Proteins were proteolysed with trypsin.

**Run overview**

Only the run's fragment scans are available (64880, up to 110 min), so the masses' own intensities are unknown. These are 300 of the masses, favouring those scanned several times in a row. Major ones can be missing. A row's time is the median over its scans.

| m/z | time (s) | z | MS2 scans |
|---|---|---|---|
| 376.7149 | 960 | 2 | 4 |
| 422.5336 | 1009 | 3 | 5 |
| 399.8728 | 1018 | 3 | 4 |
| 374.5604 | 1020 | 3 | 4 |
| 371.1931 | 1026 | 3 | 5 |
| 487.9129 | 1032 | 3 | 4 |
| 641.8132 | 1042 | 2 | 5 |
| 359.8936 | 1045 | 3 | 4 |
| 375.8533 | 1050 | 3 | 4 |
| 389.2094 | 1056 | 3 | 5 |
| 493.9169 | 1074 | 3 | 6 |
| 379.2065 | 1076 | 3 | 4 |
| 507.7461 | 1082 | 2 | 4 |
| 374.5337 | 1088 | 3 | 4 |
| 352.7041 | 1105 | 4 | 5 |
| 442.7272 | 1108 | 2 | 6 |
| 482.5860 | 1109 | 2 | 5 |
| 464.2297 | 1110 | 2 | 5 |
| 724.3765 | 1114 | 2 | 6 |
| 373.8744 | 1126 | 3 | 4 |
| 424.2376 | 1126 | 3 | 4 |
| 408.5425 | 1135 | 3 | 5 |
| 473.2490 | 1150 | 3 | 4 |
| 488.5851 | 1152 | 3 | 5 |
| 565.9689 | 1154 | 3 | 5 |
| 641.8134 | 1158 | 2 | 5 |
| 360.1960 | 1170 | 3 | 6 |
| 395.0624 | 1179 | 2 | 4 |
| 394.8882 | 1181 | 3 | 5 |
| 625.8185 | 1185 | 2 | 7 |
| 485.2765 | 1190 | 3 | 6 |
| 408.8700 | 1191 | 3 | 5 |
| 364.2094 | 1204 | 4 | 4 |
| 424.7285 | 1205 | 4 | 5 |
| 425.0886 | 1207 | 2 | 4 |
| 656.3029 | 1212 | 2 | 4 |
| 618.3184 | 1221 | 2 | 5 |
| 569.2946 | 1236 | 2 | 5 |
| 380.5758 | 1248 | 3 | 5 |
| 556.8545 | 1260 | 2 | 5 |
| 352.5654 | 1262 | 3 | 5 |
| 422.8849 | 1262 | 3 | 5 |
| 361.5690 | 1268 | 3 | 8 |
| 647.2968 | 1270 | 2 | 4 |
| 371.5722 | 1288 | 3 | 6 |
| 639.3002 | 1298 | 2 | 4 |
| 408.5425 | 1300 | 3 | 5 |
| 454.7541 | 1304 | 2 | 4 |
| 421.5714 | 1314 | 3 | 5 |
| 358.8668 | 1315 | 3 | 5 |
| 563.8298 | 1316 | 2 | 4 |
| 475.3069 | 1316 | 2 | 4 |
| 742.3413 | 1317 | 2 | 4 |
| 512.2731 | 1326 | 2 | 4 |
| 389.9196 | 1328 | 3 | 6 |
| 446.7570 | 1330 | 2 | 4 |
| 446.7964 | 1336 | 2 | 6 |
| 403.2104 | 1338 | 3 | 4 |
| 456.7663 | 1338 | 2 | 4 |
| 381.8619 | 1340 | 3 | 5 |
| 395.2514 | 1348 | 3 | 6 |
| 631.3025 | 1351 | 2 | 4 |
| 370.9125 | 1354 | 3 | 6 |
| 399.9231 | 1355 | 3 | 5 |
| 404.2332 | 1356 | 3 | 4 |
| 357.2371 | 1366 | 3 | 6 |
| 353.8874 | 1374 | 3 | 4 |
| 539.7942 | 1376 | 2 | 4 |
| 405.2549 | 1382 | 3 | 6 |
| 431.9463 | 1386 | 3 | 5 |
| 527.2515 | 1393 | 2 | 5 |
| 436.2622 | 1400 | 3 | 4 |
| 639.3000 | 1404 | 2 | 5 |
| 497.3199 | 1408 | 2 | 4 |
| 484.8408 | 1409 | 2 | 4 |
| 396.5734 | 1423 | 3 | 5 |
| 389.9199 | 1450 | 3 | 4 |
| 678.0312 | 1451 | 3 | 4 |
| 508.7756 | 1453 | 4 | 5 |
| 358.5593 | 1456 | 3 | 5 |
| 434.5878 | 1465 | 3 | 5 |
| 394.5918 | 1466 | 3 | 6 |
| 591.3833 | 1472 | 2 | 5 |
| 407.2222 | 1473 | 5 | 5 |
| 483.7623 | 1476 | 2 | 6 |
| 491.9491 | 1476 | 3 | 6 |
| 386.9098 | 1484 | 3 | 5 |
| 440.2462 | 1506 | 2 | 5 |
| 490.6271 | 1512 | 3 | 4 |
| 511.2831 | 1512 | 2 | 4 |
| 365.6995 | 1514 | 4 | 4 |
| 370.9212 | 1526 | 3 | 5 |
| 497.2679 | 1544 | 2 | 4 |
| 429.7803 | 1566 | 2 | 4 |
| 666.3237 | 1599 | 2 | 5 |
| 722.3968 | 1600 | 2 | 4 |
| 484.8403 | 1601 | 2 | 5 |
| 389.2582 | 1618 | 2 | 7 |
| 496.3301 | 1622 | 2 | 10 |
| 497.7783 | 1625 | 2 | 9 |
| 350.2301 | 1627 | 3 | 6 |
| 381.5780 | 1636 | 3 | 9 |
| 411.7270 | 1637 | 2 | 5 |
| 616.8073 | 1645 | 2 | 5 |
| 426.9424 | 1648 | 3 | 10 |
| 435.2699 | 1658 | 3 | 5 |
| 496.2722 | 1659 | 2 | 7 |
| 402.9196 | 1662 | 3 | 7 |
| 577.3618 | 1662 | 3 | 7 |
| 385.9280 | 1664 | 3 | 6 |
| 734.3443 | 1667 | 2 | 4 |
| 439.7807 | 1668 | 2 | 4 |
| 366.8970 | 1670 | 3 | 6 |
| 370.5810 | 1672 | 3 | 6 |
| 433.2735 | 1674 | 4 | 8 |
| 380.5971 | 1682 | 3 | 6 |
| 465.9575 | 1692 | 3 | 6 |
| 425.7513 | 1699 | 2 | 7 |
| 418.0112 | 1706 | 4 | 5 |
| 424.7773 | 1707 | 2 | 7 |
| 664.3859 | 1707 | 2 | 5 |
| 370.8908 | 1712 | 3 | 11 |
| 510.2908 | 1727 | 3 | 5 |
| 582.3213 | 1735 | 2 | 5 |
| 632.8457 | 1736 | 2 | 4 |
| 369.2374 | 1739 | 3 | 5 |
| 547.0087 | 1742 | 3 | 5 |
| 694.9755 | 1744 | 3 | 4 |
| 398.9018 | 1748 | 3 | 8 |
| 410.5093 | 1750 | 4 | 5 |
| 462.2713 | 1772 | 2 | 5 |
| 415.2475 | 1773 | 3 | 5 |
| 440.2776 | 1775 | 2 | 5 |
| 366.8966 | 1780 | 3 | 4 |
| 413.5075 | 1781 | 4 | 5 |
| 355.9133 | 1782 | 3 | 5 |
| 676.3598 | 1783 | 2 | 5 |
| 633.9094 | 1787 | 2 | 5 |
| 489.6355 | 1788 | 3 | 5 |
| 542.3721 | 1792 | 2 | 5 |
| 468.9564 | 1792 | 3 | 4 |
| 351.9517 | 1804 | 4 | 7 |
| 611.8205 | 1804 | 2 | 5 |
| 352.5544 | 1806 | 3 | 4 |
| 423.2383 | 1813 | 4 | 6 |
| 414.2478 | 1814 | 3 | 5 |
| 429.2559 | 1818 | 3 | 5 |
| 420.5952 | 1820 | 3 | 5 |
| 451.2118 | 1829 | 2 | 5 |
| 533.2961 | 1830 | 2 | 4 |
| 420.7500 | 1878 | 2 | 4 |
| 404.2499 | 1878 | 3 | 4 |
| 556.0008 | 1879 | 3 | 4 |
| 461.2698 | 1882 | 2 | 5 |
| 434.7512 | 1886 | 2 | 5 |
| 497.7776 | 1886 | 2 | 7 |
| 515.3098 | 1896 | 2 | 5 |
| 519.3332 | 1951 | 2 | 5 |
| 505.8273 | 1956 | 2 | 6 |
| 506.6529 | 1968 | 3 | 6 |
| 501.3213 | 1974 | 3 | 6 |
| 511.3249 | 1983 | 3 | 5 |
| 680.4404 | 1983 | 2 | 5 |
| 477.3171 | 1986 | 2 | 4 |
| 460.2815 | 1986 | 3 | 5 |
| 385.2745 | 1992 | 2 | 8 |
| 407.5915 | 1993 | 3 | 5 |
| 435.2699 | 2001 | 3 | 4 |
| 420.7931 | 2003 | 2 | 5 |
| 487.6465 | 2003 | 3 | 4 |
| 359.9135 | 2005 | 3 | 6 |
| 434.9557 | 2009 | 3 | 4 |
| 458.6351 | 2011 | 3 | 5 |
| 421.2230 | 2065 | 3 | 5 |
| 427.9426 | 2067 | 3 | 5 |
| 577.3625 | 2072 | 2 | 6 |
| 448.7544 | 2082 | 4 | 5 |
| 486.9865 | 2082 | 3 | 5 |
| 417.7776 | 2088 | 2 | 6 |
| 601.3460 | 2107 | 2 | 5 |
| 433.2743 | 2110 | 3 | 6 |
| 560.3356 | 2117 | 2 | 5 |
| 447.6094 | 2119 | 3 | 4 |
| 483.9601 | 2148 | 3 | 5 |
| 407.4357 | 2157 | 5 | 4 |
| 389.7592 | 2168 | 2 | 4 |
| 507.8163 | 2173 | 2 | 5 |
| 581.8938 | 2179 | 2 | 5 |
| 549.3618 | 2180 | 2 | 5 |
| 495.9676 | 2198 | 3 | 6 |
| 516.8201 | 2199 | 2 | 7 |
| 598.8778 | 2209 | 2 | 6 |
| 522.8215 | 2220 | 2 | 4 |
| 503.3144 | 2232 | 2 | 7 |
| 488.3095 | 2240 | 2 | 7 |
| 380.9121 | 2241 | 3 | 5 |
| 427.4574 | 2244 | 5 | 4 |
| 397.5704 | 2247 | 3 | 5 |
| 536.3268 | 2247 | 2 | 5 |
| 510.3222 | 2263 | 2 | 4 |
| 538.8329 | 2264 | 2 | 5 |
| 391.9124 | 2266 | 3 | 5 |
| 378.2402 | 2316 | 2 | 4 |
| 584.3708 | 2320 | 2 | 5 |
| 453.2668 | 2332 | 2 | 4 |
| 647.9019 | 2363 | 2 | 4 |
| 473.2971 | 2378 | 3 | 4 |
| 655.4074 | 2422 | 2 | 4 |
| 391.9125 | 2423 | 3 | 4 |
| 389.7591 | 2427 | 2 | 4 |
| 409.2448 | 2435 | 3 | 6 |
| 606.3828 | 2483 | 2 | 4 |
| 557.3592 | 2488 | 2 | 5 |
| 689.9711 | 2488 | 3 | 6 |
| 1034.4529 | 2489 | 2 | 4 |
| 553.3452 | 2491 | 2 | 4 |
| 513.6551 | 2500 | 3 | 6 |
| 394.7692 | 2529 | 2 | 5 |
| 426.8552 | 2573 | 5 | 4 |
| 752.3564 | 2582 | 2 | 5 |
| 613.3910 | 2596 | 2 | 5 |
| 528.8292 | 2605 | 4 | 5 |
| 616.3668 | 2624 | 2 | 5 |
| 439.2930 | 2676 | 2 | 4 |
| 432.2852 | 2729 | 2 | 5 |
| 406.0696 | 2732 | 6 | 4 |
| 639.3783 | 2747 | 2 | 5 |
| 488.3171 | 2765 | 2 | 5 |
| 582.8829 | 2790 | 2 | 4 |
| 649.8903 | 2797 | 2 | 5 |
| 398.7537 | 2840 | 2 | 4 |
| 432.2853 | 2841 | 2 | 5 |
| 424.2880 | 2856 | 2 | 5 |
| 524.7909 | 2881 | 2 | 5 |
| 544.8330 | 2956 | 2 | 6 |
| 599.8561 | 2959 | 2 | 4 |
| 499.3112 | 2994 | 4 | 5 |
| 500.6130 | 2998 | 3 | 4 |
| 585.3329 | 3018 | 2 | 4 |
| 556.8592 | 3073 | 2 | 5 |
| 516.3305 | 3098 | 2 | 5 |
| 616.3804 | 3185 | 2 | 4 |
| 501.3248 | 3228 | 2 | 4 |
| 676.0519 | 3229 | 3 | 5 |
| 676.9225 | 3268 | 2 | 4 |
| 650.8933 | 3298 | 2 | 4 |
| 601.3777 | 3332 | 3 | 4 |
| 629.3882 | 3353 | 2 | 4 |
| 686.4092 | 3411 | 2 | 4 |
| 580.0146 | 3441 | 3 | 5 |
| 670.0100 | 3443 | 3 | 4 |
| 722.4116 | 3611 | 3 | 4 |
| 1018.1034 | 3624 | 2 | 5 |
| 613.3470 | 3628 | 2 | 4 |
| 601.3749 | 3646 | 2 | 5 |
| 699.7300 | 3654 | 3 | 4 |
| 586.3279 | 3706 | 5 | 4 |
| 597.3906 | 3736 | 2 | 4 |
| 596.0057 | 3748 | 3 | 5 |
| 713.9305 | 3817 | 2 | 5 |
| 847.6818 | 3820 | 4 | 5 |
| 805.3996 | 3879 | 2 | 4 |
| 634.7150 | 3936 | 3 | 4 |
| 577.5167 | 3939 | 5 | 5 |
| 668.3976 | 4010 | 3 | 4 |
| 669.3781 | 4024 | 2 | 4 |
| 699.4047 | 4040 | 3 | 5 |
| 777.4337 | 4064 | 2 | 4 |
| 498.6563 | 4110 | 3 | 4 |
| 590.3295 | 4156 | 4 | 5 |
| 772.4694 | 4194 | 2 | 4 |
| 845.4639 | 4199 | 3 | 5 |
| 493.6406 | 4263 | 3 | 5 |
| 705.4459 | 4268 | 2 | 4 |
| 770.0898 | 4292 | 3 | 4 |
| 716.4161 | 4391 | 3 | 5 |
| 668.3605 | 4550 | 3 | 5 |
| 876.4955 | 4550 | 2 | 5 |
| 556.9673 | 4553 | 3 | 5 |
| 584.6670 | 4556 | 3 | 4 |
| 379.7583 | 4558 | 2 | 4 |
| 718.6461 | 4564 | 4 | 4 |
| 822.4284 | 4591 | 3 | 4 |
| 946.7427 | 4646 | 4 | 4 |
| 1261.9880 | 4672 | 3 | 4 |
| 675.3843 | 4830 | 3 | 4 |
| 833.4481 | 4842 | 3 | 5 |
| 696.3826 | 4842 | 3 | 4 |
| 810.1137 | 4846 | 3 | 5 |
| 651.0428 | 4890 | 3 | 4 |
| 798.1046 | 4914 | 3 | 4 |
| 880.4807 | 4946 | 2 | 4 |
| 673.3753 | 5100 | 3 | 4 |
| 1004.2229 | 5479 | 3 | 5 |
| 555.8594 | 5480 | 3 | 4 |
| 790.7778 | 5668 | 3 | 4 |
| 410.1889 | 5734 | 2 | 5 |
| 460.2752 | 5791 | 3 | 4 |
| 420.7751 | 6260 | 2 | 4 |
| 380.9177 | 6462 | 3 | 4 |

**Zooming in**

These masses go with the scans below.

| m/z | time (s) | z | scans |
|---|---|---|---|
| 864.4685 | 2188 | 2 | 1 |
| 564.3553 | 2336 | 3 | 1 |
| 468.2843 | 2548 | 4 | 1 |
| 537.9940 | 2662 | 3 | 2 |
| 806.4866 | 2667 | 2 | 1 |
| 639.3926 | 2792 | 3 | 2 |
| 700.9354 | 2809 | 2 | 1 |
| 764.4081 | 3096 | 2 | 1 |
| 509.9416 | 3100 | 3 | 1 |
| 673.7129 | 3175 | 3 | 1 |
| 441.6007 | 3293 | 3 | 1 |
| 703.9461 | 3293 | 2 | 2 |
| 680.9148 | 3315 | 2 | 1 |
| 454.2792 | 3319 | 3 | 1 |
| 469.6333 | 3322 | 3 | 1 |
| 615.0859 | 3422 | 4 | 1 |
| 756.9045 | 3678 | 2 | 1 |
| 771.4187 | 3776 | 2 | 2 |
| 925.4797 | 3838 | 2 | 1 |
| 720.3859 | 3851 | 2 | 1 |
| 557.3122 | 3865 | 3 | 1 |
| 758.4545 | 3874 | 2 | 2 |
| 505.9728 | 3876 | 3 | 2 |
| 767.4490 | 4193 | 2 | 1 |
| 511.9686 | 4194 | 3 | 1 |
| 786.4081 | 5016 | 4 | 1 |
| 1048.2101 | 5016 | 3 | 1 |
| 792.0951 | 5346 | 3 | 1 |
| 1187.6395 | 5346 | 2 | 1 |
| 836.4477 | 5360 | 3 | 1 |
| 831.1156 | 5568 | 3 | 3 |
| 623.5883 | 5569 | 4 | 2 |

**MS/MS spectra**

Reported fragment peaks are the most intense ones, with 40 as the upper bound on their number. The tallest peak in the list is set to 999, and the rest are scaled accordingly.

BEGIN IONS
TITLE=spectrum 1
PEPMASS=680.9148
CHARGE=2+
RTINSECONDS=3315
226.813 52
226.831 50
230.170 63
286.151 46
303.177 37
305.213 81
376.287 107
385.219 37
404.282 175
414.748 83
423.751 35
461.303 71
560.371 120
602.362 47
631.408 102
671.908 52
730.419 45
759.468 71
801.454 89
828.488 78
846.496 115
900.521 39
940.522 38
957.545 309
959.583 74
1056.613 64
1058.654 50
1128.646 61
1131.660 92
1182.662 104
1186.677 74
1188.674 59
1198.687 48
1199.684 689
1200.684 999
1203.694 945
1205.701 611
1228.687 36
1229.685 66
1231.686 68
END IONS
Ranked matches:
1. [TMTpro]-VGVAQSIVQR, probability 99%
Fragment annotation: y2-NH3 = 286.151 | y2 = 303.177 | intact tag = 305.213 | a1 = 376.287 | y3-NH3 = 385.219 | b1 = 404.282 | b2 = 461.303 | b3 = 560.371 | y5 = 602.362 | b4 = 631.408 | precursor-H2O^2+ = 671.908 | y6 = 730.419 | b5 = 759.468 | y7 = 801.454 | b6-H2O = 828.488 | b6 = 846.496 | y8 = 900.521 | y9-NH3 = 940.522 | y9 = 957.545 | b7 = 959.583 | b8 = 1058.654

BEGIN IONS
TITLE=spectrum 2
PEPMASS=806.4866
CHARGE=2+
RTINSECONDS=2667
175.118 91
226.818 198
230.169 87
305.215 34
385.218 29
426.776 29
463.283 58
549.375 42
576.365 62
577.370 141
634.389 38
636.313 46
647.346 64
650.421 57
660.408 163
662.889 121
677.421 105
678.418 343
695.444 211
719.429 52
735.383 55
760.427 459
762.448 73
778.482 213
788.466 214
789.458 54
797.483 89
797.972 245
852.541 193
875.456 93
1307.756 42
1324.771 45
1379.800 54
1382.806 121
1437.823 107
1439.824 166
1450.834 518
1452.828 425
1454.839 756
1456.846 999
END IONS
Ranked matches:
1. [TMTpro]-K[TMTpro]DISSANLR, probability 99%
Fragment annotation: y1 = 175.118 | intact tag = 305.215 | y3-NH3 = 385.218 | y6 = 647.346 | b7^2+ = 662.889 | b8^2+ = 719.429 | y7 = 760.427 | precursor-H2O^2+ = 797.483 | precursor-NH3^2+ = 797.972 | b2 = 852.541 | y8 = 875.456 | b7 = 1324.771

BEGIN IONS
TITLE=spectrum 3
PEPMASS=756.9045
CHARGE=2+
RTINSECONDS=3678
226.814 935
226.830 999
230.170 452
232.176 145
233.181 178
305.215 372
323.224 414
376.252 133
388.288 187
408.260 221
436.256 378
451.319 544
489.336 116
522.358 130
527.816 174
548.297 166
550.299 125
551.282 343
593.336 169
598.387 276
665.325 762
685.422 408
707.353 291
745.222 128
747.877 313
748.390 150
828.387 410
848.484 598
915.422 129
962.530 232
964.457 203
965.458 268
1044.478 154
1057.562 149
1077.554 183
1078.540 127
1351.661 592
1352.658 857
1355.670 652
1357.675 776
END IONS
Ranked matches:
1. [TMTpro]-MN[Deamidated]NYSFK[TMTpro], probability 80%
2. [TMTpro]-MNN[Deamidated]YSFK[TMTpro], probability 20%
The doubt is over which residue is modified.
Fragment annotation (best match): intact tag = 305.215 | a1 = 408.260 | b1 = 436.256 | y1 = 451.319 | b2 = 551.282 | y2 = 598.387 | b3 = 665.325 | y3 = 685.422 | precursor-NH3^2+ = 748.390 | b4 = 828.387 | y4 = 848.484 | b5 = 915.422 | y5 = 962.530 | b6-H2O = 1044.478 | y6 = 1077.554

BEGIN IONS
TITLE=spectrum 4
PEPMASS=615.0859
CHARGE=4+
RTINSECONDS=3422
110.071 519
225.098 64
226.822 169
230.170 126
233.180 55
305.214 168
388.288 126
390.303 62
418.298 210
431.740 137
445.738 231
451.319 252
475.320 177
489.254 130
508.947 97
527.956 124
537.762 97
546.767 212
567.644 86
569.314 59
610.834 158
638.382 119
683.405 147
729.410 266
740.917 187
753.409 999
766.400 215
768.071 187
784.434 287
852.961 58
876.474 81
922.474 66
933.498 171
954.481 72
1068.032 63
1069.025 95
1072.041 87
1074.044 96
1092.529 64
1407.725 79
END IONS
Ranked matches:
1. [TMTpro]-IGYDHSDK[TMTpro]GFDYK[TMTpro], probability 99%
Fragment annotation: imm(H) = 110.071 | internal HS = 225.098 | intact tag = 305.214 | a1 = 390.303 | b1 = 418.298 | b5^2+ = 445.738 | y1 = 451.319 | b2 = 475.320 | b6^2+ = 489.254 | b8^3+ = 508.947 | b9^3+ = 527.956 | b7-H2O^2+ = 537.762 | b7^2+ = 546.767 | precursor-NH3^4+ = 610.834 | b3 = 638.382 | y6^2+ = 683.405 | y3 = 729.410 | y7^2+ = 740.917 | b4 = 753.409 | y8^2+ = 784.434 | y9^2+ = 852.961 | y4 = 876.474 | b11^2+ = 922.474 | y5 = 933.498 | b7 = 1092.529

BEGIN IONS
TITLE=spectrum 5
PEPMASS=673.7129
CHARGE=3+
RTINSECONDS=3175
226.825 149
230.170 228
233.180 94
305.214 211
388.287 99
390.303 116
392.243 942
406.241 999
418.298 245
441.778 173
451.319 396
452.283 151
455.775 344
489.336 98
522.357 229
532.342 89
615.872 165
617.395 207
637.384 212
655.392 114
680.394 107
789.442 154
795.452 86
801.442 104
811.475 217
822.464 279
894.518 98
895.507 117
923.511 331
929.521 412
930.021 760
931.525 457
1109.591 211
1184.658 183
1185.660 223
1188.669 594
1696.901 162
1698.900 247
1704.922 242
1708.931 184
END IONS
Ranked matches:
1. [TMTpro]-IAQGHVWTGQDAK[TMTpro], probability 99%
Fragment annotation: intact tag = 305.214 | a1 = 390.303 | b5^2+ = 406.241 | b1 = 418.298 | y1 = 451.319 | b6^2+ = 455.775 | b2 = 489.336 | y2 = 522.357 | b3 = 617.395 | y3 = 637.384 | b5 = 811.475 | y5 = 822.464 | y6 = 923.511 | y7 = 1109.591

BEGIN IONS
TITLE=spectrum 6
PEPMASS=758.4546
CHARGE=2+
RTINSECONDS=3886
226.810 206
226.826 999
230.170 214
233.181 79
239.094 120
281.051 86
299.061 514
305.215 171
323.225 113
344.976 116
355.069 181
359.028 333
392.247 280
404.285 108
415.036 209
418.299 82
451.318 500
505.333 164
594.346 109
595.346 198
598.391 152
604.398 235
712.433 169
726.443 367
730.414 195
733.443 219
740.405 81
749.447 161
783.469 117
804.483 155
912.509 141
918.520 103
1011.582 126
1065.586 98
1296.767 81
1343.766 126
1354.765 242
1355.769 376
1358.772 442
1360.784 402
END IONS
Ranked matches:
1. [TMTpro]-SIVEANFK[TMTpro], probability 99%
Fragment annotation: intact tag = 305.215 | b1 = 392.247 | y1 = 451.318 | b2 = 505.333 | y2 = 598.391 | b3 = 604.398 | y3 = 712.433 | b4 = 733.443 | precursor-H2O^2+ = 749.447 | y4 = 783.469 | b5 = 804.483 | y5 = 912.509 | b6 = 918.520 | y6 = 1011.582 | b7 = 1065.586

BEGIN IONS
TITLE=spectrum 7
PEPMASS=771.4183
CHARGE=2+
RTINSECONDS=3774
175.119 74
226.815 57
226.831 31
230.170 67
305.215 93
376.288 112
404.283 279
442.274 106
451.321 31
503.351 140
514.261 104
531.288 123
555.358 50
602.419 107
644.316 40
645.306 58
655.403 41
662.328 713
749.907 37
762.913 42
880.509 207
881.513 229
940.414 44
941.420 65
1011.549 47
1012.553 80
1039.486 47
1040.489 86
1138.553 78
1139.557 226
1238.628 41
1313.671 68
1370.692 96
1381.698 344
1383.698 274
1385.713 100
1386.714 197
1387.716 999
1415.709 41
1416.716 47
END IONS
Ranked matches:
1. [TMTpro]-VVVYDMPGTTR, probability 99%
Fragment annotation: y1 = 175.119 | intact tag = 305.215 | a1 = 376.288 | b1 = 404.283 | b2 = 503.351 | y5-NH3 = 514.261 | y5 = 531.288 | b3 = 602.419 | y6-H2O = 644.316 | y6-NH3 = 645.306 | y6 = 662.328 | b5 = 880.509 | b5 iso1 = 881.513 | y8 = 940.414 | b6 = 1011.549 | y9 = 1039.486 | y10 = 1138.553

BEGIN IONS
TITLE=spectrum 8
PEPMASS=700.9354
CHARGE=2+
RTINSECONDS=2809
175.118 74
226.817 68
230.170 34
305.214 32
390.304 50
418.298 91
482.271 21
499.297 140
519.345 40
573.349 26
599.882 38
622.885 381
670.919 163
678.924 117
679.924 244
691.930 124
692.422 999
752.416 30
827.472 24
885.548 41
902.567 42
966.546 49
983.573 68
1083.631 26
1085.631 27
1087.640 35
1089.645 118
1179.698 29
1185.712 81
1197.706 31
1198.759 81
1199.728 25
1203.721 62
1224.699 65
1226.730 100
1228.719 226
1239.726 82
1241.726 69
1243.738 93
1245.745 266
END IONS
Ranked matches:
1. [TMTpro]-ITINRPQVR, probability 99%
Fragment annotation: y1 = 175.118 | intact tag = 305.214 | a1 = 390.304 | b1 = 418.298 | y4-NH3 = 482.271 | y4 = 499.297 | b2 = 519.345 | precursor-H2O^2+ = 691.930 | precursor-NH3^2+ = 692.422 | y6-NH3 = 752.416 | b5-NH3 = 885.548 | b5 = 902.567 | y8-NH3 = 966.546 | y8 = 983.573

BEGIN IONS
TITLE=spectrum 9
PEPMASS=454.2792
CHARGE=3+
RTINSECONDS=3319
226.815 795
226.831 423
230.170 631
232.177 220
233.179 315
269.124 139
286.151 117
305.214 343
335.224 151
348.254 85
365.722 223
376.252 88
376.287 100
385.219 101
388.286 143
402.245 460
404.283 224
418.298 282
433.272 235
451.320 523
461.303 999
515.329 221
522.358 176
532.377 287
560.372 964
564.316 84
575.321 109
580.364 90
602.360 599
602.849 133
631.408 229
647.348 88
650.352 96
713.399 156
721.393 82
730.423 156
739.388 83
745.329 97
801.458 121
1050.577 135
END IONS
Same neutral mass as scan 1, at another charge and at about the same time. Recurring here: scan 1's b1, b2, b3, b4, y5, y6 and y7.
Ranked matches:
1. [TMTpro]-VGVAQSIVQR, probability 99%
Fragment annotation: y2-NH3 = 286.151 | intact tag = 305.214 | a1 = 376.287 | y3-NH3 = 385.219 | y3 = 402.245 | b1 = 404.283 | b2 = 461.303 | y4 = 515.329 | a3 = 532.377 | b3 = 560.372 | y5 = 602.360 | b4 = 631.408 | y6-NH3 = 713.399 | y6 = 730.423 | y7 = 801.458

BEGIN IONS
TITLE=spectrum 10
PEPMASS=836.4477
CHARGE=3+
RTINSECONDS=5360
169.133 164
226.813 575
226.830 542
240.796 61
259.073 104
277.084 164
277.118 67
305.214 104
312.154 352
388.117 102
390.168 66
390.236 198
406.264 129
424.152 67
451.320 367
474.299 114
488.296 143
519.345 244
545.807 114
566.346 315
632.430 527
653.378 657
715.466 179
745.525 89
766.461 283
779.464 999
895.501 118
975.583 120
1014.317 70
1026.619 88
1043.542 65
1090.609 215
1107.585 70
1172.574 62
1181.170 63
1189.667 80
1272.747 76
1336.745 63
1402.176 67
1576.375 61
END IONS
Ranked matches:
1. [TMTpro]-TIIM[Oxidation]PVDVFEM[Oxidation]ELSDK[TMTpro], probability 99%
Fragment annotation: internal EM[Oxidation]-H2O = 259.073 | internal EM[Oxidation] = 277.084 | internal FE = 277.118 | intact tag = 305.214 | internal PVD = 312.154 | internal M[Oxidation]EL = 390.168 | b1 = 406.264 | internal FEM[Oxidation] = 424.152 | y1 = 451.320 | b2 = 519.345 | y2 = 566.346 | b3 = 632.430 | y3 = 653.378 | b4-CH4SO = 715.466 | y4 = 766.461 | b4 = 779.464 | y5 = 895.501 | b6 = 975.583 | b7-CH4SO = 1026.619 | b7 = 1090.609 | y7-CH4SO = 1107.585 | b9-CH4SO = 1272.747 | b9 = 1336.745

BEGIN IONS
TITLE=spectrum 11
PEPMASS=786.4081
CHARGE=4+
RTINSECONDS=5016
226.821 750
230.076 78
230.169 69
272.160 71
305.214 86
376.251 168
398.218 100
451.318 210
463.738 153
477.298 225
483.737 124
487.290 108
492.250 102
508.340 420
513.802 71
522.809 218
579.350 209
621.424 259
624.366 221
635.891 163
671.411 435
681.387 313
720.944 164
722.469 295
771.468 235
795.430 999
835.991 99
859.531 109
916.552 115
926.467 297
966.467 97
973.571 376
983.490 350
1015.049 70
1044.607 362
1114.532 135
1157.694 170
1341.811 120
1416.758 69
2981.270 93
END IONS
Ranked matches:
1. [TMTpro]-ATFGNMGMNDEETVALIAGGHTLGK[TMTpro], probability 99%
Fragment annotation: internal ND = 230.076 | internal TVA = 272.160 | intact tag = 305.214 | b1 = 376.251 | y1 = 451.318 | b2 = 477.298 | y7^2+ = 487.290 | y2 = 508.340 | y8-H2O^2+ = 513.802 | y8^2+ = 522.809 | y9^2+ = 579.350 | y3 = 621.424 | b3 = 624.366 | y10^2+ = 635.891 | y11^2+ = 671.411 | b4 = 681.387 | y12^2+ = 720.944 | y4 = 722.469 | y13^2+ = 771.468 | b5 = 795.430 | y14^2+ = 835.991 | y5 = 859.531 | y6 = 916.552 | b6 = 926.467 | b7-NH3 = 966.467 | y7 = 973.571 | b7 = 983.490 | y17^2+ = 1015.049 | y8 = 1044.607 | b8 = 1114.532 | y9 = 1157.694 | y11 = 1341.811

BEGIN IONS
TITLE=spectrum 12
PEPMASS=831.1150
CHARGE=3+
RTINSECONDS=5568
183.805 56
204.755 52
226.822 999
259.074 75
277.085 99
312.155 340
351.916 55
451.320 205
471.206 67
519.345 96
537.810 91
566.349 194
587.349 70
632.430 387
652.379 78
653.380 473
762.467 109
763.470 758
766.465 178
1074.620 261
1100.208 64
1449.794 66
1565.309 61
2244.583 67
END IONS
Compared with scan 10, the neutral mass is about 16.00 Da lighter. Recurring here: that scan's b2, b3, y1, y2, y3 and y4. Shifted by that mass: that scan's b4 to 763.470, b7 to 1074.620.
Ranked matches:
1. [TMTpro]-TIIMPVDVFEM[Oxidation]ELSDK[TMTpro], probability 99%
Fragment annotation: internal EM[Oxidation]-H2O = 259.074 | internal EM[Oxidation] = 277.085 | internal PVD = 312.155 | y1 = 451.320 | b2 = 519.345 | y2 = 566.349 | b3 = 632.430 | y3 = 653.380 | b4 = 763.470 | y4 = 766.465 | b7 = 1074.620 | b10 = 1449.794

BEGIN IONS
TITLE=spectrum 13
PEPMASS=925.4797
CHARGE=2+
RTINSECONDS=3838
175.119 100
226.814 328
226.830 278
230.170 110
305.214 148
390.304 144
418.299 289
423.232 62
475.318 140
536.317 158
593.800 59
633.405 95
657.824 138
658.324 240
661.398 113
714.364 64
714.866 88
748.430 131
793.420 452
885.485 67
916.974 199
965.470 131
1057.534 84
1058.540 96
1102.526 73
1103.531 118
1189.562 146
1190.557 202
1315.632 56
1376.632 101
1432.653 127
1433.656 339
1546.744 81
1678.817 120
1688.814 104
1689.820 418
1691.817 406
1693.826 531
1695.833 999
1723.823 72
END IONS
Ranked matches:
1. [TMTpro]-LGWSHGDQEIFTR, probability 99%
Fragment annotation: y1 = 175.119 | intact tag = 305.214 | a1 = 390.304 | b1 = 418.299 | y3 = 423.232 | b2 = 475.318 | y4 = 536.317 | a3 = 633.405 | b9^2+ = 657.824 | b3 = 661.398 | b10^2+ = 714.364 | b10^2+ iso1 = 714.866 | b4 = 748.430 | y6 = 793.420 | b5 = 885.485 | precursor-NH3^2+ = 916.974 | y8 = 965.470 | b7 = 1057.534 | b7 iso1 = 1058.540 | y9 = 1102.526 | y10 = 1189.562 | y10 iso1 = 1190.557 | y12 = 1432.653

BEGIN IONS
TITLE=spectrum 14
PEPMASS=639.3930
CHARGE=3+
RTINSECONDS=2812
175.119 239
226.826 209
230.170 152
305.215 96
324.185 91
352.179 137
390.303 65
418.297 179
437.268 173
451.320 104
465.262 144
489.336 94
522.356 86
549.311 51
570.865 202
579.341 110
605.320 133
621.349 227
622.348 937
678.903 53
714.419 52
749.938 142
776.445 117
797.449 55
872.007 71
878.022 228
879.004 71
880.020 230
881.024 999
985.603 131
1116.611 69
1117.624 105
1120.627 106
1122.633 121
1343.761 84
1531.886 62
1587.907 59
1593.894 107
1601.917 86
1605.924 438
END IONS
Ranked matches:
1. [TMTpro]-IAATDGEK[TMTpro]AK[TMTpro], probability 99%
Fragment annotation: intact tag = 305.215 | a1 = 390.303 | b1 = 418.297 | y1 = 451.320 | b2 = 489.336 | y2 = 522.356 | y5^2+ = 570.865 | y7^2+ = 678.903 | y8^2+ = 714.419 | y9^2+ = 749.938 | b5 = 776.445

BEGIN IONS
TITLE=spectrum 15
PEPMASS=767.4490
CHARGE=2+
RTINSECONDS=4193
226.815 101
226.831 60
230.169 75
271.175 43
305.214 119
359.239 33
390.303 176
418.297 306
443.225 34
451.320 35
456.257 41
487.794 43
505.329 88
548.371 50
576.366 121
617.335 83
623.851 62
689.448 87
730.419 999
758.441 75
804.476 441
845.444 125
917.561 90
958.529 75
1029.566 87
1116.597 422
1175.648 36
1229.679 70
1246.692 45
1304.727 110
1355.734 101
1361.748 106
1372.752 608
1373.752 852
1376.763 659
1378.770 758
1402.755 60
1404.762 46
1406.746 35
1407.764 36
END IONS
Ranked matches:
1. [TMTpro]-ISAIDIGSNAIR, probability 80%
2. [TMTpro]-LSAIDIGSNAIR, probability 15%
The sequence fits with Ile and with Leu.
Fragment annotation (best match): y2-NH3 = 271.175 | intact tag = 305.214 | y3 = 359.239 | a1 = 390.303 | b1 = 418.297 | y4-NH3 = 456.257 | b2 = 505.329 | a3 = 548.371 | b3 = 576.366 | y6 = 617.335 | b4 = 689.448 | y7 = 730.419 | precursor-H2O^2+ = 758.441 | b5 = 804.476 | y8 = 845.444 | b6 = 917.561 | y9 = 958.529 | y10 = 1029.566 | y11 = 1116.597 | b9 = 1175.648 | b10 = 1246.692

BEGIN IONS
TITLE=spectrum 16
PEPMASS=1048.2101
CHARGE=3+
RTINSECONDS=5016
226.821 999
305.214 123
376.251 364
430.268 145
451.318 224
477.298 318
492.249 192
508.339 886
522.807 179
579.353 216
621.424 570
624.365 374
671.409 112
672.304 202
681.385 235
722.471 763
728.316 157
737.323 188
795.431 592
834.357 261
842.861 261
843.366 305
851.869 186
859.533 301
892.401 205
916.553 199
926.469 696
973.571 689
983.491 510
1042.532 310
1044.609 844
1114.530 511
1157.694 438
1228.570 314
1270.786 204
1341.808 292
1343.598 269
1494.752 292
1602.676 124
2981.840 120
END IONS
The same neutral mass as scan 11, in a different charge state and at about the same time. The peaks in common include scan 11's y6, y7, y8, y8^2+, y9, y9^2+, y11 and y11^2+.
Ranked matches:
1. [TMTpro]-ATFGNMGMNDEETVALIAGGHTLGK[TMTpro], probability 99%
Fragment annotation: intact tag = 305.214 | b1 = 376.251 | y5^2+ = 430.268 | y1 = 451.318 | b2 = 477.298 | y2 = 508.339 | y8^2+ = 522.807 | y9^2+ = 579.353 | y3 = 621.424 | b3 = 624.365 | y11^2+ = 671.409 | b4 = 681.385 | y4 = 722.471 | b5 = 795.431 | y5 = 859.533 | y6 = 916.553 | b6 = 926.469 | y7 = 973.571 | b7 = 983.491 | precursor-NH3^3+ = 1042.532 | y8 = 1044.609 | b8 = 1114.530 | y9 = 1157.694 | b9 = 1228.570 | y10 = 1270.786 | y11 = 1341.808 | b10 = 1343.598

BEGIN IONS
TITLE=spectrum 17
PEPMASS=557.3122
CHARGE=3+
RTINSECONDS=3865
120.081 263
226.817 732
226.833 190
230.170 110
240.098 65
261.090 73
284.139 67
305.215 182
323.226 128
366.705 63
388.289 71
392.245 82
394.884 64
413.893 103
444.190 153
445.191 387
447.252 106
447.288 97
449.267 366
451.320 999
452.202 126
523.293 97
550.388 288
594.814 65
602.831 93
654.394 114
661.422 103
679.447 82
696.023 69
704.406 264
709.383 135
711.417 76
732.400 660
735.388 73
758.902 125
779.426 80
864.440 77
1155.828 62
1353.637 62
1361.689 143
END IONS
Ranked matches:
1. [TMTpro]-SGPWMEQVK[TMTpro], probability 99%
Fragment annotation: intact tag = 305.215 | b1 = 392.245 | b2 = 449.267 | y1 = 451.320 | y2 = 550.388 | y3-NH3 = 661.422 | a4 = 704.406 | b4 = 732.400

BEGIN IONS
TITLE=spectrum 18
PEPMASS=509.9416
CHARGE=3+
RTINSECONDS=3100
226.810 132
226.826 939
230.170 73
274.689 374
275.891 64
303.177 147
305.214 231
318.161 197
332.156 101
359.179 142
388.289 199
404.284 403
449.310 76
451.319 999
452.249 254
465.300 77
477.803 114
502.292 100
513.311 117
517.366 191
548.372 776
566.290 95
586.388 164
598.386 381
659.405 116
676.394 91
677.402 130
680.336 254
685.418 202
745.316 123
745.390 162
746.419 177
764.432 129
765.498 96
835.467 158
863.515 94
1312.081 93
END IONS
Ranked matches:
1. [TMTpro]-M[Oxidation]NNYSFK[TMTpro], probability 99%
Fragment annotation: intact tag = 305.214 | y1 = 451.319 | b1 = 452.249 | b2-CH4SO = 502.292 | b2 = 566.290 | y2 = 598.386 | b3 = 680.336 | y3 = 685.418

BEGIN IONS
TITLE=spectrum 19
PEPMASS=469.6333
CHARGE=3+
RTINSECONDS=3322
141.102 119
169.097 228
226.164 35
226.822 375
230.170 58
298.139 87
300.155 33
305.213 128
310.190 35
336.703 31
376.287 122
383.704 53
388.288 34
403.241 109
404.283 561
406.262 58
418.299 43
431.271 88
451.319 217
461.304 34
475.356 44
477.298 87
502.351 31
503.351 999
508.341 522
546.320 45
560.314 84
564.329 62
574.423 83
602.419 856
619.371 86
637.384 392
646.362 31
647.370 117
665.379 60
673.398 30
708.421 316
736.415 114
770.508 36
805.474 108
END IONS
Ranked matches:
1. [TMTpro]-VVVPAEGK[TMTpro], probability 99%
Fragment annotation: internal PA-CO = 141.102 | internal PA = 169.097 | y1^2+ = 226.164 | internal PAE = 298.139 | intact tag = 305.213 | y3-H2O^2+ = 310.190 | a1 = 376.287 | y5^2+ = 403.241 | b1 = 404.283 | y1 = 451.319 | a2 = 475.356 | b2 = 503.351 | y2 = 508.341 | a3 = 574.423 | b3 = 602.419 | y3-H2O = 619.371 | y3 = 637.384 | y4 = 708.421 | b5 = 770.508 | y5 = 805.474

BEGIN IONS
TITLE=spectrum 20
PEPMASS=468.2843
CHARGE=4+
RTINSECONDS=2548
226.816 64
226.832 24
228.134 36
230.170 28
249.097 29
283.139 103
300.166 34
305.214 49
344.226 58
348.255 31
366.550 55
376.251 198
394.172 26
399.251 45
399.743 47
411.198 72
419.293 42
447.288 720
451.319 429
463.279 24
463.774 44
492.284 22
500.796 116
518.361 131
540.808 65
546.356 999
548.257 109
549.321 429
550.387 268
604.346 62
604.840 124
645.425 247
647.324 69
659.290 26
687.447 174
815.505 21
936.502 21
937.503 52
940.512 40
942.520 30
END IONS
Ranked matches:
1. [TMTpro]-AAVVQPGQQHVK[TMTpro], probability 99%
Fragment annotation: internal VQ = 228.134 | internal QPG = 283.139 | intact tag = 305.214 | y3^2+ = 344.226 | a1 = 348.255 | y7^3+ = 366.550 | b1 = 376.251 | y4-NH3^2+ = 399.743 | internal QPGQ = 411.198 | a2 = 419.293 | b2 = 447.288 | y1 = 451.319 | y6-NH3^2+ = 492.284 | y6^2+ = 500.796 | a3 = 518.361 | y7-NH3^2+ = 540.808 | b3 = 546.356 | internal PGQQH = 548.257 | y7^2+ = 549.321 | y2 = 550.387 | y8-NH3^2+ = 604.840 | b4 = 645.425 | internal PGQQHV = 647.324 | y3 = 687.447 | y4 = 815.505

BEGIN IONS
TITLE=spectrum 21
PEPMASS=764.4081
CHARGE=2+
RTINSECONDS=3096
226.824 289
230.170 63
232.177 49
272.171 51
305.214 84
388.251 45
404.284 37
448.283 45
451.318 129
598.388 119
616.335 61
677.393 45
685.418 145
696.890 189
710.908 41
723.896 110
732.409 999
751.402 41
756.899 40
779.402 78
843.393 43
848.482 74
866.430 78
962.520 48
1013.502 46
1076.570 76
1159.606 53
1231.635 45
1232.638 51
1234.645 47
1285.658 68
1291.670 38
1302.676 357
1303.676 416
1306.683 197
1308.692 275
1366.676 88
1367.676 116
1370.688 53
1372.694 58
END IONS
Same neutral mass as scan 18, at another charge and at about the same time. The peaks in common include that scan's y1, y2 and y3.
Ranked matches:
1. [TMTpro]-M[Oxidation]NNYSFK[TMTpro], probability 90%
Fragment annotation: intact tag = 305.214 | y1 = 451.318 | y2 = 598.388 | b3-CH4SO = 616.335 | y3 = 685.418 | precursor-CH4SO^2+ = 732.409 | b4-CH4SO = 779.402 | b4 = 843.393 | y4 = 848.482 | b5-CH4SO = 866.430 | y5 = 962.520 | b6-CH4SO = 1013.502 | y6 = 1076.570

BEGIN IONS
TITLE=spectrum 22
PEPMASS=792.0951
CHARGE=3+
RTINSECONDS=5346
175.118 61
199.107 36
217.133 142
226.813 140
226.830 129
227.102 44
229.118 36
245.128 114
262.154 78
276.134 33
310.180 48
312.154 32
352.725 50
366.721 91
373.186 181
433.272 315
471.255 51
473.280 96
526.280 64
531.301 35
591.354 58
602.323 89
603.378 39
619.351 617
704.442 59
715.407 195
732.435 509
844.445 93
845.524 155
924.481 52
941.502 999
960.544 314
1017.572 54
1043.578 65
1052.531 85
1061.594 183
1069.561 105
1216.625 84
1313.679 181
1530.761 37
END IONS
Ranked matches:
1. [TMTpro]-QWIIDTPFQPELENAIR, probability 99%
Fragment annotation: y1 = 175.118 | internal TP = 199.107 | internal PF-CO = 217.133 | internal PE = 227.102 | internal ID = 229.118 | internal PF = 245.128 | internal FQ = 276.134 | internal PFQ = 373.186 | b1 = 433.272 | y8^2+ = 471.255 | y4 = 473.280 | y9-H2O^2+ = 526.280 | a2 = 591.354 | y5 = 602.323 | b2 = 619.351 | a3 = 704.442 | y6 = 715.407 | b3 = 732.435 | y7 = 844.445 | b4 = 845.524 | y8-NH3 = 924.481 | y8 = 941.502 | b5 = 960.544 | b6-H2O = 1043.578 | y9-NH3 = 1052.531 | b6 = 1061.594 | y9 = 1069.561 | y10 = 1216.625 | y11 = 1313.679

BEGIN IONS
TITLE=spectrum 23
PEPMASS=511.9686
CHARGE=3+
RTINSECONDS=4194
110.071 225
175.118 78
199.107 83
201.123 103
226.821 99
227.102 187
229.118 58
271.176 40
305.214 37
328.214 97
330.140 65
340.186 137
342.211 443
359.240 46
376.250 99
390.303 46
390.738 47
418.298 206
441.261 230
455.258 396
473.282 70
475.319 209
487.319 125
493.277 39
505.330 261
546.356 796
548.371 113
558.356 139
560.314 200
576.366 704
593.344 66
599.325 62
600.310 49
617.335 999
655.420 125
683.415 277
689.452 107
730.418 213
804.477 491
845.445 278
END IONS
Ranked matches:
1. [TMTpro]-ISAIDIGSNAIR, probability 80%
2. [TMTpro]-LSAIDIGSNAIR, probability 15%
The sequence fits with Ile and with Leu.
Fragment annotation (best match): y1 = 175.118 | internal ID-CO = 201.123 | internal ID = 229.118 | y2-NH3 = 271.176 | intact tag = 305.214 | internal GSNA = 330.140 | y3-NH3 = 342.211 | y3 = 359.240 | a1 = 390.303 | b1 = 418.298 | y4 = 473.282 | b2-H2O = 487.319 | b2 = 505.330 | a3 = 548.371 | b3-H2O = 558.356 | y5 = 560.314 | b3 = 576.366 | y6-H2O = 599.325 | y6-NH3 = 600.310 | y6 = 617.335 | b4 = 689.452 | y7 = 730.418 | b5 = 804.477 | y8 = 845.445

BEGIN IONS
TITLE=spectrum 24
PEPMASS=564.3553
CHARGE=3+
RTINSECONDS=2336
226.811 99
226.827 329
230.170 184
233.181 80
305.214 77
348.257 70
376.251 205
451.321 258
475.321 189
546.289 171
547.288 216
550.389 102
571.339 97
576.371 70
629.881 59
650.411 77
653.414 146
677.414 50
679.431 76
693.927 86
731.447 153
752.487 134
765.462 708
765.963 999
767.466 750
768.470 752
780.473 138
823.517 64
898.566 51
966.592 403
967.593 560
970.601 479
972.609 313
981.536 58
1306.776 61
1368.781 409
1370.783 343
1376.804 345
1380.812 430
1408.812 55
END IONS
Ranked matches:
1. [TMTpro]-SSK[TMTpro]TEVK[TMTpro], probability 90%
Fragment annotation: intact tag = 305.214 | y1 = 451.321 | y2 = 550.389 | b5^2+ = 571.339 | y6^2+ = 650.411 | y3 = 679.431 | y4 = 780.473

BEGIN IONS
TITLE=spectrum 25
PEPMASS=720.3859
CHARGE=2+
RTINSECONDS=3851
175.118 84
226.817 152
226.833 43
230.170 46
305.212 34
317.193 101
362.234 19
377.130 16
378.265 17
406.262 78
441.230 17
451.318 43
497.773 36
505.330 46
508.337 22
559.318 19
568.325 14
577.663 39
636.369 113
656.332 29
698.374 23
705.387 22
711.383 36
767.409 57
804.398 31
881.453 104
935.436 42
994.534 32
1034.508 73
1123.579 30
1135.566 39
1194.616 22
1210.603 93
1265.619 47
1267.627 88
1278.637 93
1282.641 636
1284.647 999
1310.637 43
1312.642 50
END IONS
Ranked matches:
1. [TMTpro]-TVMMNLEAAR, probability 99%
Fragment annotation: y1 = 175.118 | intact tag = 305.212 | y3 = 317.193 | internal MMN = 377.130 | a1 = 378.265 | b1 = 406.262 | b2 = 505.330 | y5 = 559.318 | b3 = 636.369 | y6-NH3 = 656.332 | precursor-H2O^2+ = 711.383 | b4 = 767.409 | y7 = 804.398 | b5 = 881.453 | y8 = 935.436 | b6 = 994.534 | y9 = 1034.508 | b7 = 1123.579 | b8 = 1194.616

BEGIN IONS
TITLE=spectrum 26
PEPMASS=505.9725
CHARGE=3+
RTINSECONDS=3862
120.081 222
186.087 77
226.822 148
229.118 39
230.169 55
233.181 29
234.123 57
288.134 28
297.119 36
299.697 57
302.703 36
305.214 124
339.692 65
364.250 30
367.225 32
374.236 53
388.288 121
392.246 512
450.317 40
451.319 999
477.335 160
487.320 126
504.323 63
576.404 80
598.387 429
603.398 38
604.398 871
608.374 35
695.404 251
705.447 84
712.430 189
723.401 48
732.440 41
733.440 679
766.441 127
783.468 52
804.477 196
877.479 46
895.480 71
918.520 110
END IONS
The same neutral mass as scan 6, at another charge and at about the same time. Shared peaks include that scan's b3, b4, b5, b6, y1, y2, y3 and y4.
Ranked matches:
1. [TMTpro]-SIVEANFK[TMTpro], probability 99%
Fragment annotation: imm(F) = 120.081 | internal AN = 186.087 | internal VE = 229.118 | y2^2+ = 299.697 | intact tag = 305.214 | a1 = 364.250 | b1 = 392.246 | y1 = 451.319 | a2 = 477.335 | b2-H2O = 487.320 | a3 = 576.404 | y2 = 598.387 | b3 = 604.398 | y3-NH3 = 695.404 | a4 = 705.447 | y3 = 712.430 | b4 = 733.440 | y4-NH3 = 766.441 | y4 = 783.468 | b5 = 804.477 | y5-NH3 = 895.480 | b6 = 918.520

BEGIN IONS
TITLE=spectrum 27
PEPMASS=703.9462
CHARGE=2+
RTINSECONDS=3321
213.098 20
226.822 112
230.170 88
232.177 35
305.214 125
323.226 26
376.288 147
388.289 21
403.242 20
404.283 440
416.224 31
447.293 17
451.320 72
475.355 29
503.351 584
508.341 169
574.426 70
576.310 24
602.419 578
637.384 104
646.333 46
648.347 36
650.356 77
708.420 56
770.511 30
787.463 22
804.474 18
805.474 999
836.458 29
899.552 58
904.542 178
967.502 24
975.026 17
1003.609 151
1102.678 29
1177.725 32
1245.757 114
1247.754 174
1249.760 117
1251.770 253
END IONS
The same neutral mass as scan 19, at another charge and at about the same time. Shared peaks include scan 19's b3, b5, y1, y2, y3, y4, y5 and y5^2+.
Ranked matches:
1. [TMTpro]-VVVPAEGK[TMTpro], probability 99%
Fragment annotation: intact tag = 305.214 | a1 = 376.288 | y5^2+ = 403.242 | b1 = 404.283 | y1 = 451.320 | a2 = 475.355 | b2 = 503.351 | y2 = 508.341 | a3 = 574.426 | b3 = 602.419 | y3 = 637.384 | y4 = 708.420 | b5 = 770.511 | y5-H2O = 787.463 | y5 = 805.474 | b6 = 899.552 | y6 = 904.542 | y7 = 1003.609

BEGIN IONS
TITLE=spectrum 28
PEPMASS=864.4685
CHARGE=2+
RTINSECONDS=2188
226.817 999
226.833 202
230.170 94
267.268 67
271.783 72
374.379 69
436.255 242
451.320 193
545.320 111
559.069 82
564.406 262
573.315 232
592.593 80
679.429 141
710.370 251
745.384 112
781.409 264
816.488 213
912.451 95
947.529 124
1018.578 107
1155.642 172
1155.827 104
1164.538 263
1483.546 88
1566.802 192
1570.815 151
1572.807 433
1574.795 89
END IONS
Ranked matches:
1. [TMTpro]-MHHAMHDLK[TMTpro], probability 99%
Fragment annotation: b1 = 436.255 | y1 = 451.320 | a2 = 545.320 | y2 = 564.406 | b2 = 573.315 | y3 = 679.429 | b3 = 710.370 | b4 = 781.409 | y4 = 816.488 | b5 = 912.451 | y5 = 947.529 | y6 = 1018.578 | b7 = 1164.538

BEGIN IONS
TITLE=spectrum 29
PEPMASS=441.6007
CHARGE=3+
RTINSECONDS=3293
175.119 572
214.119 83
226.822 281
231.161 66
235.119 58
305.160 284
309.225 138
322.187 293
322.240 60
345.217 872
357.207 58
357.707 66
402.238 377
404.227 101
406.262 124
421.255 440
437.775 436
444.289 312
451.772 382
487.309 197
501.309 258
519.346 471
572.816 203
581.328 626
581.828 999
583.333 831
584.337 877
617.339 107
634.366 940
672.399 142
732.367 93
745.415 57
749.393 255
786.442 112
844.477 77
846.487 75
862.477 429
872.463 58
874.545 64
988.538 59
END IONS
Ranked matches:
1. [TMTpro]-RLDNVVFR, probability 99%
Fragment annotation: y1 = 175.119 | internal NV = 214.119 | b1^2+ = 231.161 | y2-NH3 = 305.160 | y2 = 322.187 | b3^2+ = 345.217 | b4^2+ = 402.238 | y3-NH3 = 404.227 | y3 = 421.255 | b5^2+ = 451.772 | b6^2+ = 501.309 | y5-NH3 = 617.339 | y5 = 634.366 | b3-NH3 = 672.399 | y6-NH3 = 732.367 | y6 = 749.393 | b4-NH3 = 786.442 | y7 = 862.477

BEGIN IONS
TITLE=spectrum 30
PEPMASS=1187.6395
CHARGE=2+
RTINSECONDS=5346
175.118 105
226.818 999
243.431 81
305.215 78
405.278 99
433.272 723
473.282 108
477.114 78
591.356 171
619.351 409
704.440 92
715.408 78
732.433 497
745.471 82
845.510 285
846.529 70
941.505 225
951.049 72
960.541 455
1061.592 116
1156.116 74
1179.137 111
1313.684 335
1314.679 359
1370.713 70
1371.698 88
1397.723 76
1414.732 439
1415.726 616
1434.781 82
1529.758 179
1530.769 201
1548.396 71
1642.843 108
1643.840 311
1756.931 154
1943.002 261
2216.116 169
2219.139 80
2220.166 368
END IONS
The same neutral mass as scan 22, at another charge and at about the same time. Recurring here: scan 22's b4, b5, b6, y1, y4, y6, y8 and y11.
Ranked matches:
1. [TMTpro]-QWIIDTPFQPELENAIR, probability 99%
Fragment annotation: y1 = 175.118 | intact tag = 305.215 | a1 = 405.278 | b1 = 433.272 | y4 = 473.282 | a2 = 591.356 | b2 = 619.351 | a3 = 704.440 | y6 = 715.408 | b3 = 732.433 | b4 = 845.510 | y8 = 941.505 | b5 = 960.541 | b6 = 1061.592 | y11 = 1313.684 | y11 iso1 = 1314.679 | y12 = 1414.732 | y12 iso1 = 1415.726 | y13 = 1529.758 | y13 iso1 = 1530.769 | y14 = 1642.843

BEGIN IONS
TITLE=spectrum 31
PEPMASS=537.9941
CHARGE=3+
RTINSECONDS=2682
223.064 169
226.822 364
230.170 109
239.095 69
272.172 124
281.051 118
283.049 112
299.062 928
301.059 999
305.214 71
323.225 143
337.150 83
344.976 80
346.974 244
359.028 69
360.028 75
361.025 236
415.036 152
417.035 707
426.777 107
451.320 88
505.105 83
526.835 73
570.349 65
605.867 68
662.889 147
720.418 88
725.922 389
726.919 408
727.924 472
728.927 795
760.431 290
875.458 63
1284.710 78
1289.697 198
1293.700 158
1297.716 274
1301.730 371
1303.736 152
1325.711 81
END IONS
The same neutral mass as scan 2, at another charge and at about the same time. Recurring here: that scan's b7^2+, y7 and y8.
Ranked matches:
1. [TMTpro]-K[TMTpro]DISSANLR, probability 90%
Fragment annotation: intact tag = 305.214 | b2^2+ = 426.777 | b4^2+ = 526.835 | b5^2+ = 570.349 | b6^2+ = 605.867 | b7^2+ = 662.889 | y7 = 760.431 | y8 = 875.458

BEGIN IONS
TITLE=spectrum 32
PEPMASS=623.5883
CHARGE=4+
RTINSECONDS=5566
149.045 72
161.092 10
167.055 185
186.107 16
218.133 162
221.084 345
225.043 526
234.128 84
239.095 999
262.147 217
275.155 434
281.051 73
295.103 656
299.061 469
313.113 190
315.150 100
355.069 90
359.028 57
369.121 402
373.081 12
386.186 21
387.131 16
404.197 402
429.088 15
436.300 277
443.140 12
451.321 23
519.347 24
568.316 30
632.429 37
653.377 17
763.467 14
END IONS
The same neutral mass as scan 12, at another charge and at about the same time. Shared peaks include that scan's b2, b3, b4, y1 and y3.
Ranked matches:
1. [TMTpro]-TIIMPVDVFEM[Oxidation]ELSDK[TMTpro], probability 70%
2. [TMTpro]-TIIM[Oxidation]PVDVFEMELSDK[TMTpro], probability 15%
The doubt is over which residue is modified.
Fragment annotation (best match): y1 = 451.321 | b2 = 519.347 | b3 = 632.429 | y3 = 653.377 | b4 = 763.467

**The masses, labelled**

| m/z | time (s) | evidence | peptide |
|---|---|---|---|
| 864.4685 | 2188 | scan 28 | [TMTpro]-MHHAMHDLK[TMTpro] |
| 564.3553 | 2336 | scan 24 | [TMTpro]-SSK[TMTpro]TEVK[TMTpro] |
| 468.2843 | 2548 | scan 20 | [TMTpro]-AAVVQPGQQHVK[TMTpro] |
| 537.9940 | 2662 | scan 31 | [TMTpro]-K[TMTpro]DISSANLR |
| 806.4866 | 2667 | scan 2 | [TMTpro]-K[TMTpro]DISSANLR |
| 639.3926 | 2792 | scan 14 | [TMTpro]-IAATDGEK[TMTpro]AK[TMTpro] |
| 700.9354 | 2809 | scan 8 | [TMTpro]-ITINRPQVR |
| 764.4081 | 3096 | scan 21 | [TMTpro]-M[Oxidation]NNYSFK[TMTpro] |
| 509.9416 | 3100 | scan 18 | [TMTpro]-M[Oxidation]NNYSFK[TMTpro] |
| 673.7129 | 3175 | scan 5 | [TMTpro]-IAQGHVWTGQDAK[TMTpro] |
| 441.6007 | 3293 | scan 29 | [TMTpro]-RLDNVVFR |
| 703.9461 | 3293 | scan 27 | [TMTpro]-VVVPAEGK[TMTpro] |
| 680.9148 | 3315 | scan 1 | [TMTpro]-VGVAQSIVQR |
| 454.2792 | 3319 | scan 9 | [TMTpro]-VGVAQSIVQR |
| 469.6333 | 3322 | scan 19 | [TMTpro]-VVVPAEGK[TMTpro] |
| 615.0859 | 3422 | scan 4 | [TMTpro]-IGYDHSDK[TMTpro]GFDYK[TMTpro] |
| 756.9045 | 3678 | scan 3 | [TMTpro]-MN[Deamidated]NYSFK[TMTpro] (site uncertain) |
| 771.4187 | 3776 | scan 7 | [TMTpro]-VVVYDMPGTTR |
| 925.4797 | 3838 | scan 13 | [TMTpro]-LGWSHGDQEIFTR |
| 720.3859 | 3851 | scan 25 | [TMTpro]-TVMMNLEAAR |
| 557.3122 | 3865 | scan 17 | [TMTpro]-SGPWMEQVK[TMTpro] |
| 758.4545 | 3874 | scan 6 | [TMTpro]-SIVEANFK[TMTpro] |
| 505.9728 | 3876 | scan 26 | [TMTpro]-SIVEANFK[TMTpro] |
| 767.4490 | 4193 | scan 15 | [TMTpro]-ISAIDIGSNAIR (I or L uncertain) |
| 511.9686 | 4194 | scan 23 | [TMTpro]-ISAIDIGSNAIR (I or L uncertain) |
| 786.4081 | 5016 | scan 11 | [TMTpro]-ATFGNMGMNDEETVALIAGGHTLGK[TMTpro] |
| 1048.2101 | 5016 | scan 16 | [TMTpro]-ATFGNMGMNDEETVALIAGGHTLGK[TMTpro] |
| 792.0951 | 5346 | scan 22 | [TMTpro]-QWIIDTPFQPELENAIR |
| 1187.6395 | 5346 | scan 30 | [TMTpro]-QWIIDTPFQPELENAIR |
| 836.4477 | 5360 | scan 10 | [TMTpro]-TIIM[Oxidation]PVDVFEM[Oxidation]ELSDK[TMTpro] |
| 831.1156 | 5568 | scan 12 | [TMTpro]-TIIMPVDVFEM[Oxidation]ELSDK[TMTpro] |
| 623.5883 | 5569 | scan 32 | [TMTpro]-TIIMPVDVFEM[Oxidation]ELSDK[TMTpro] (site uncertain) |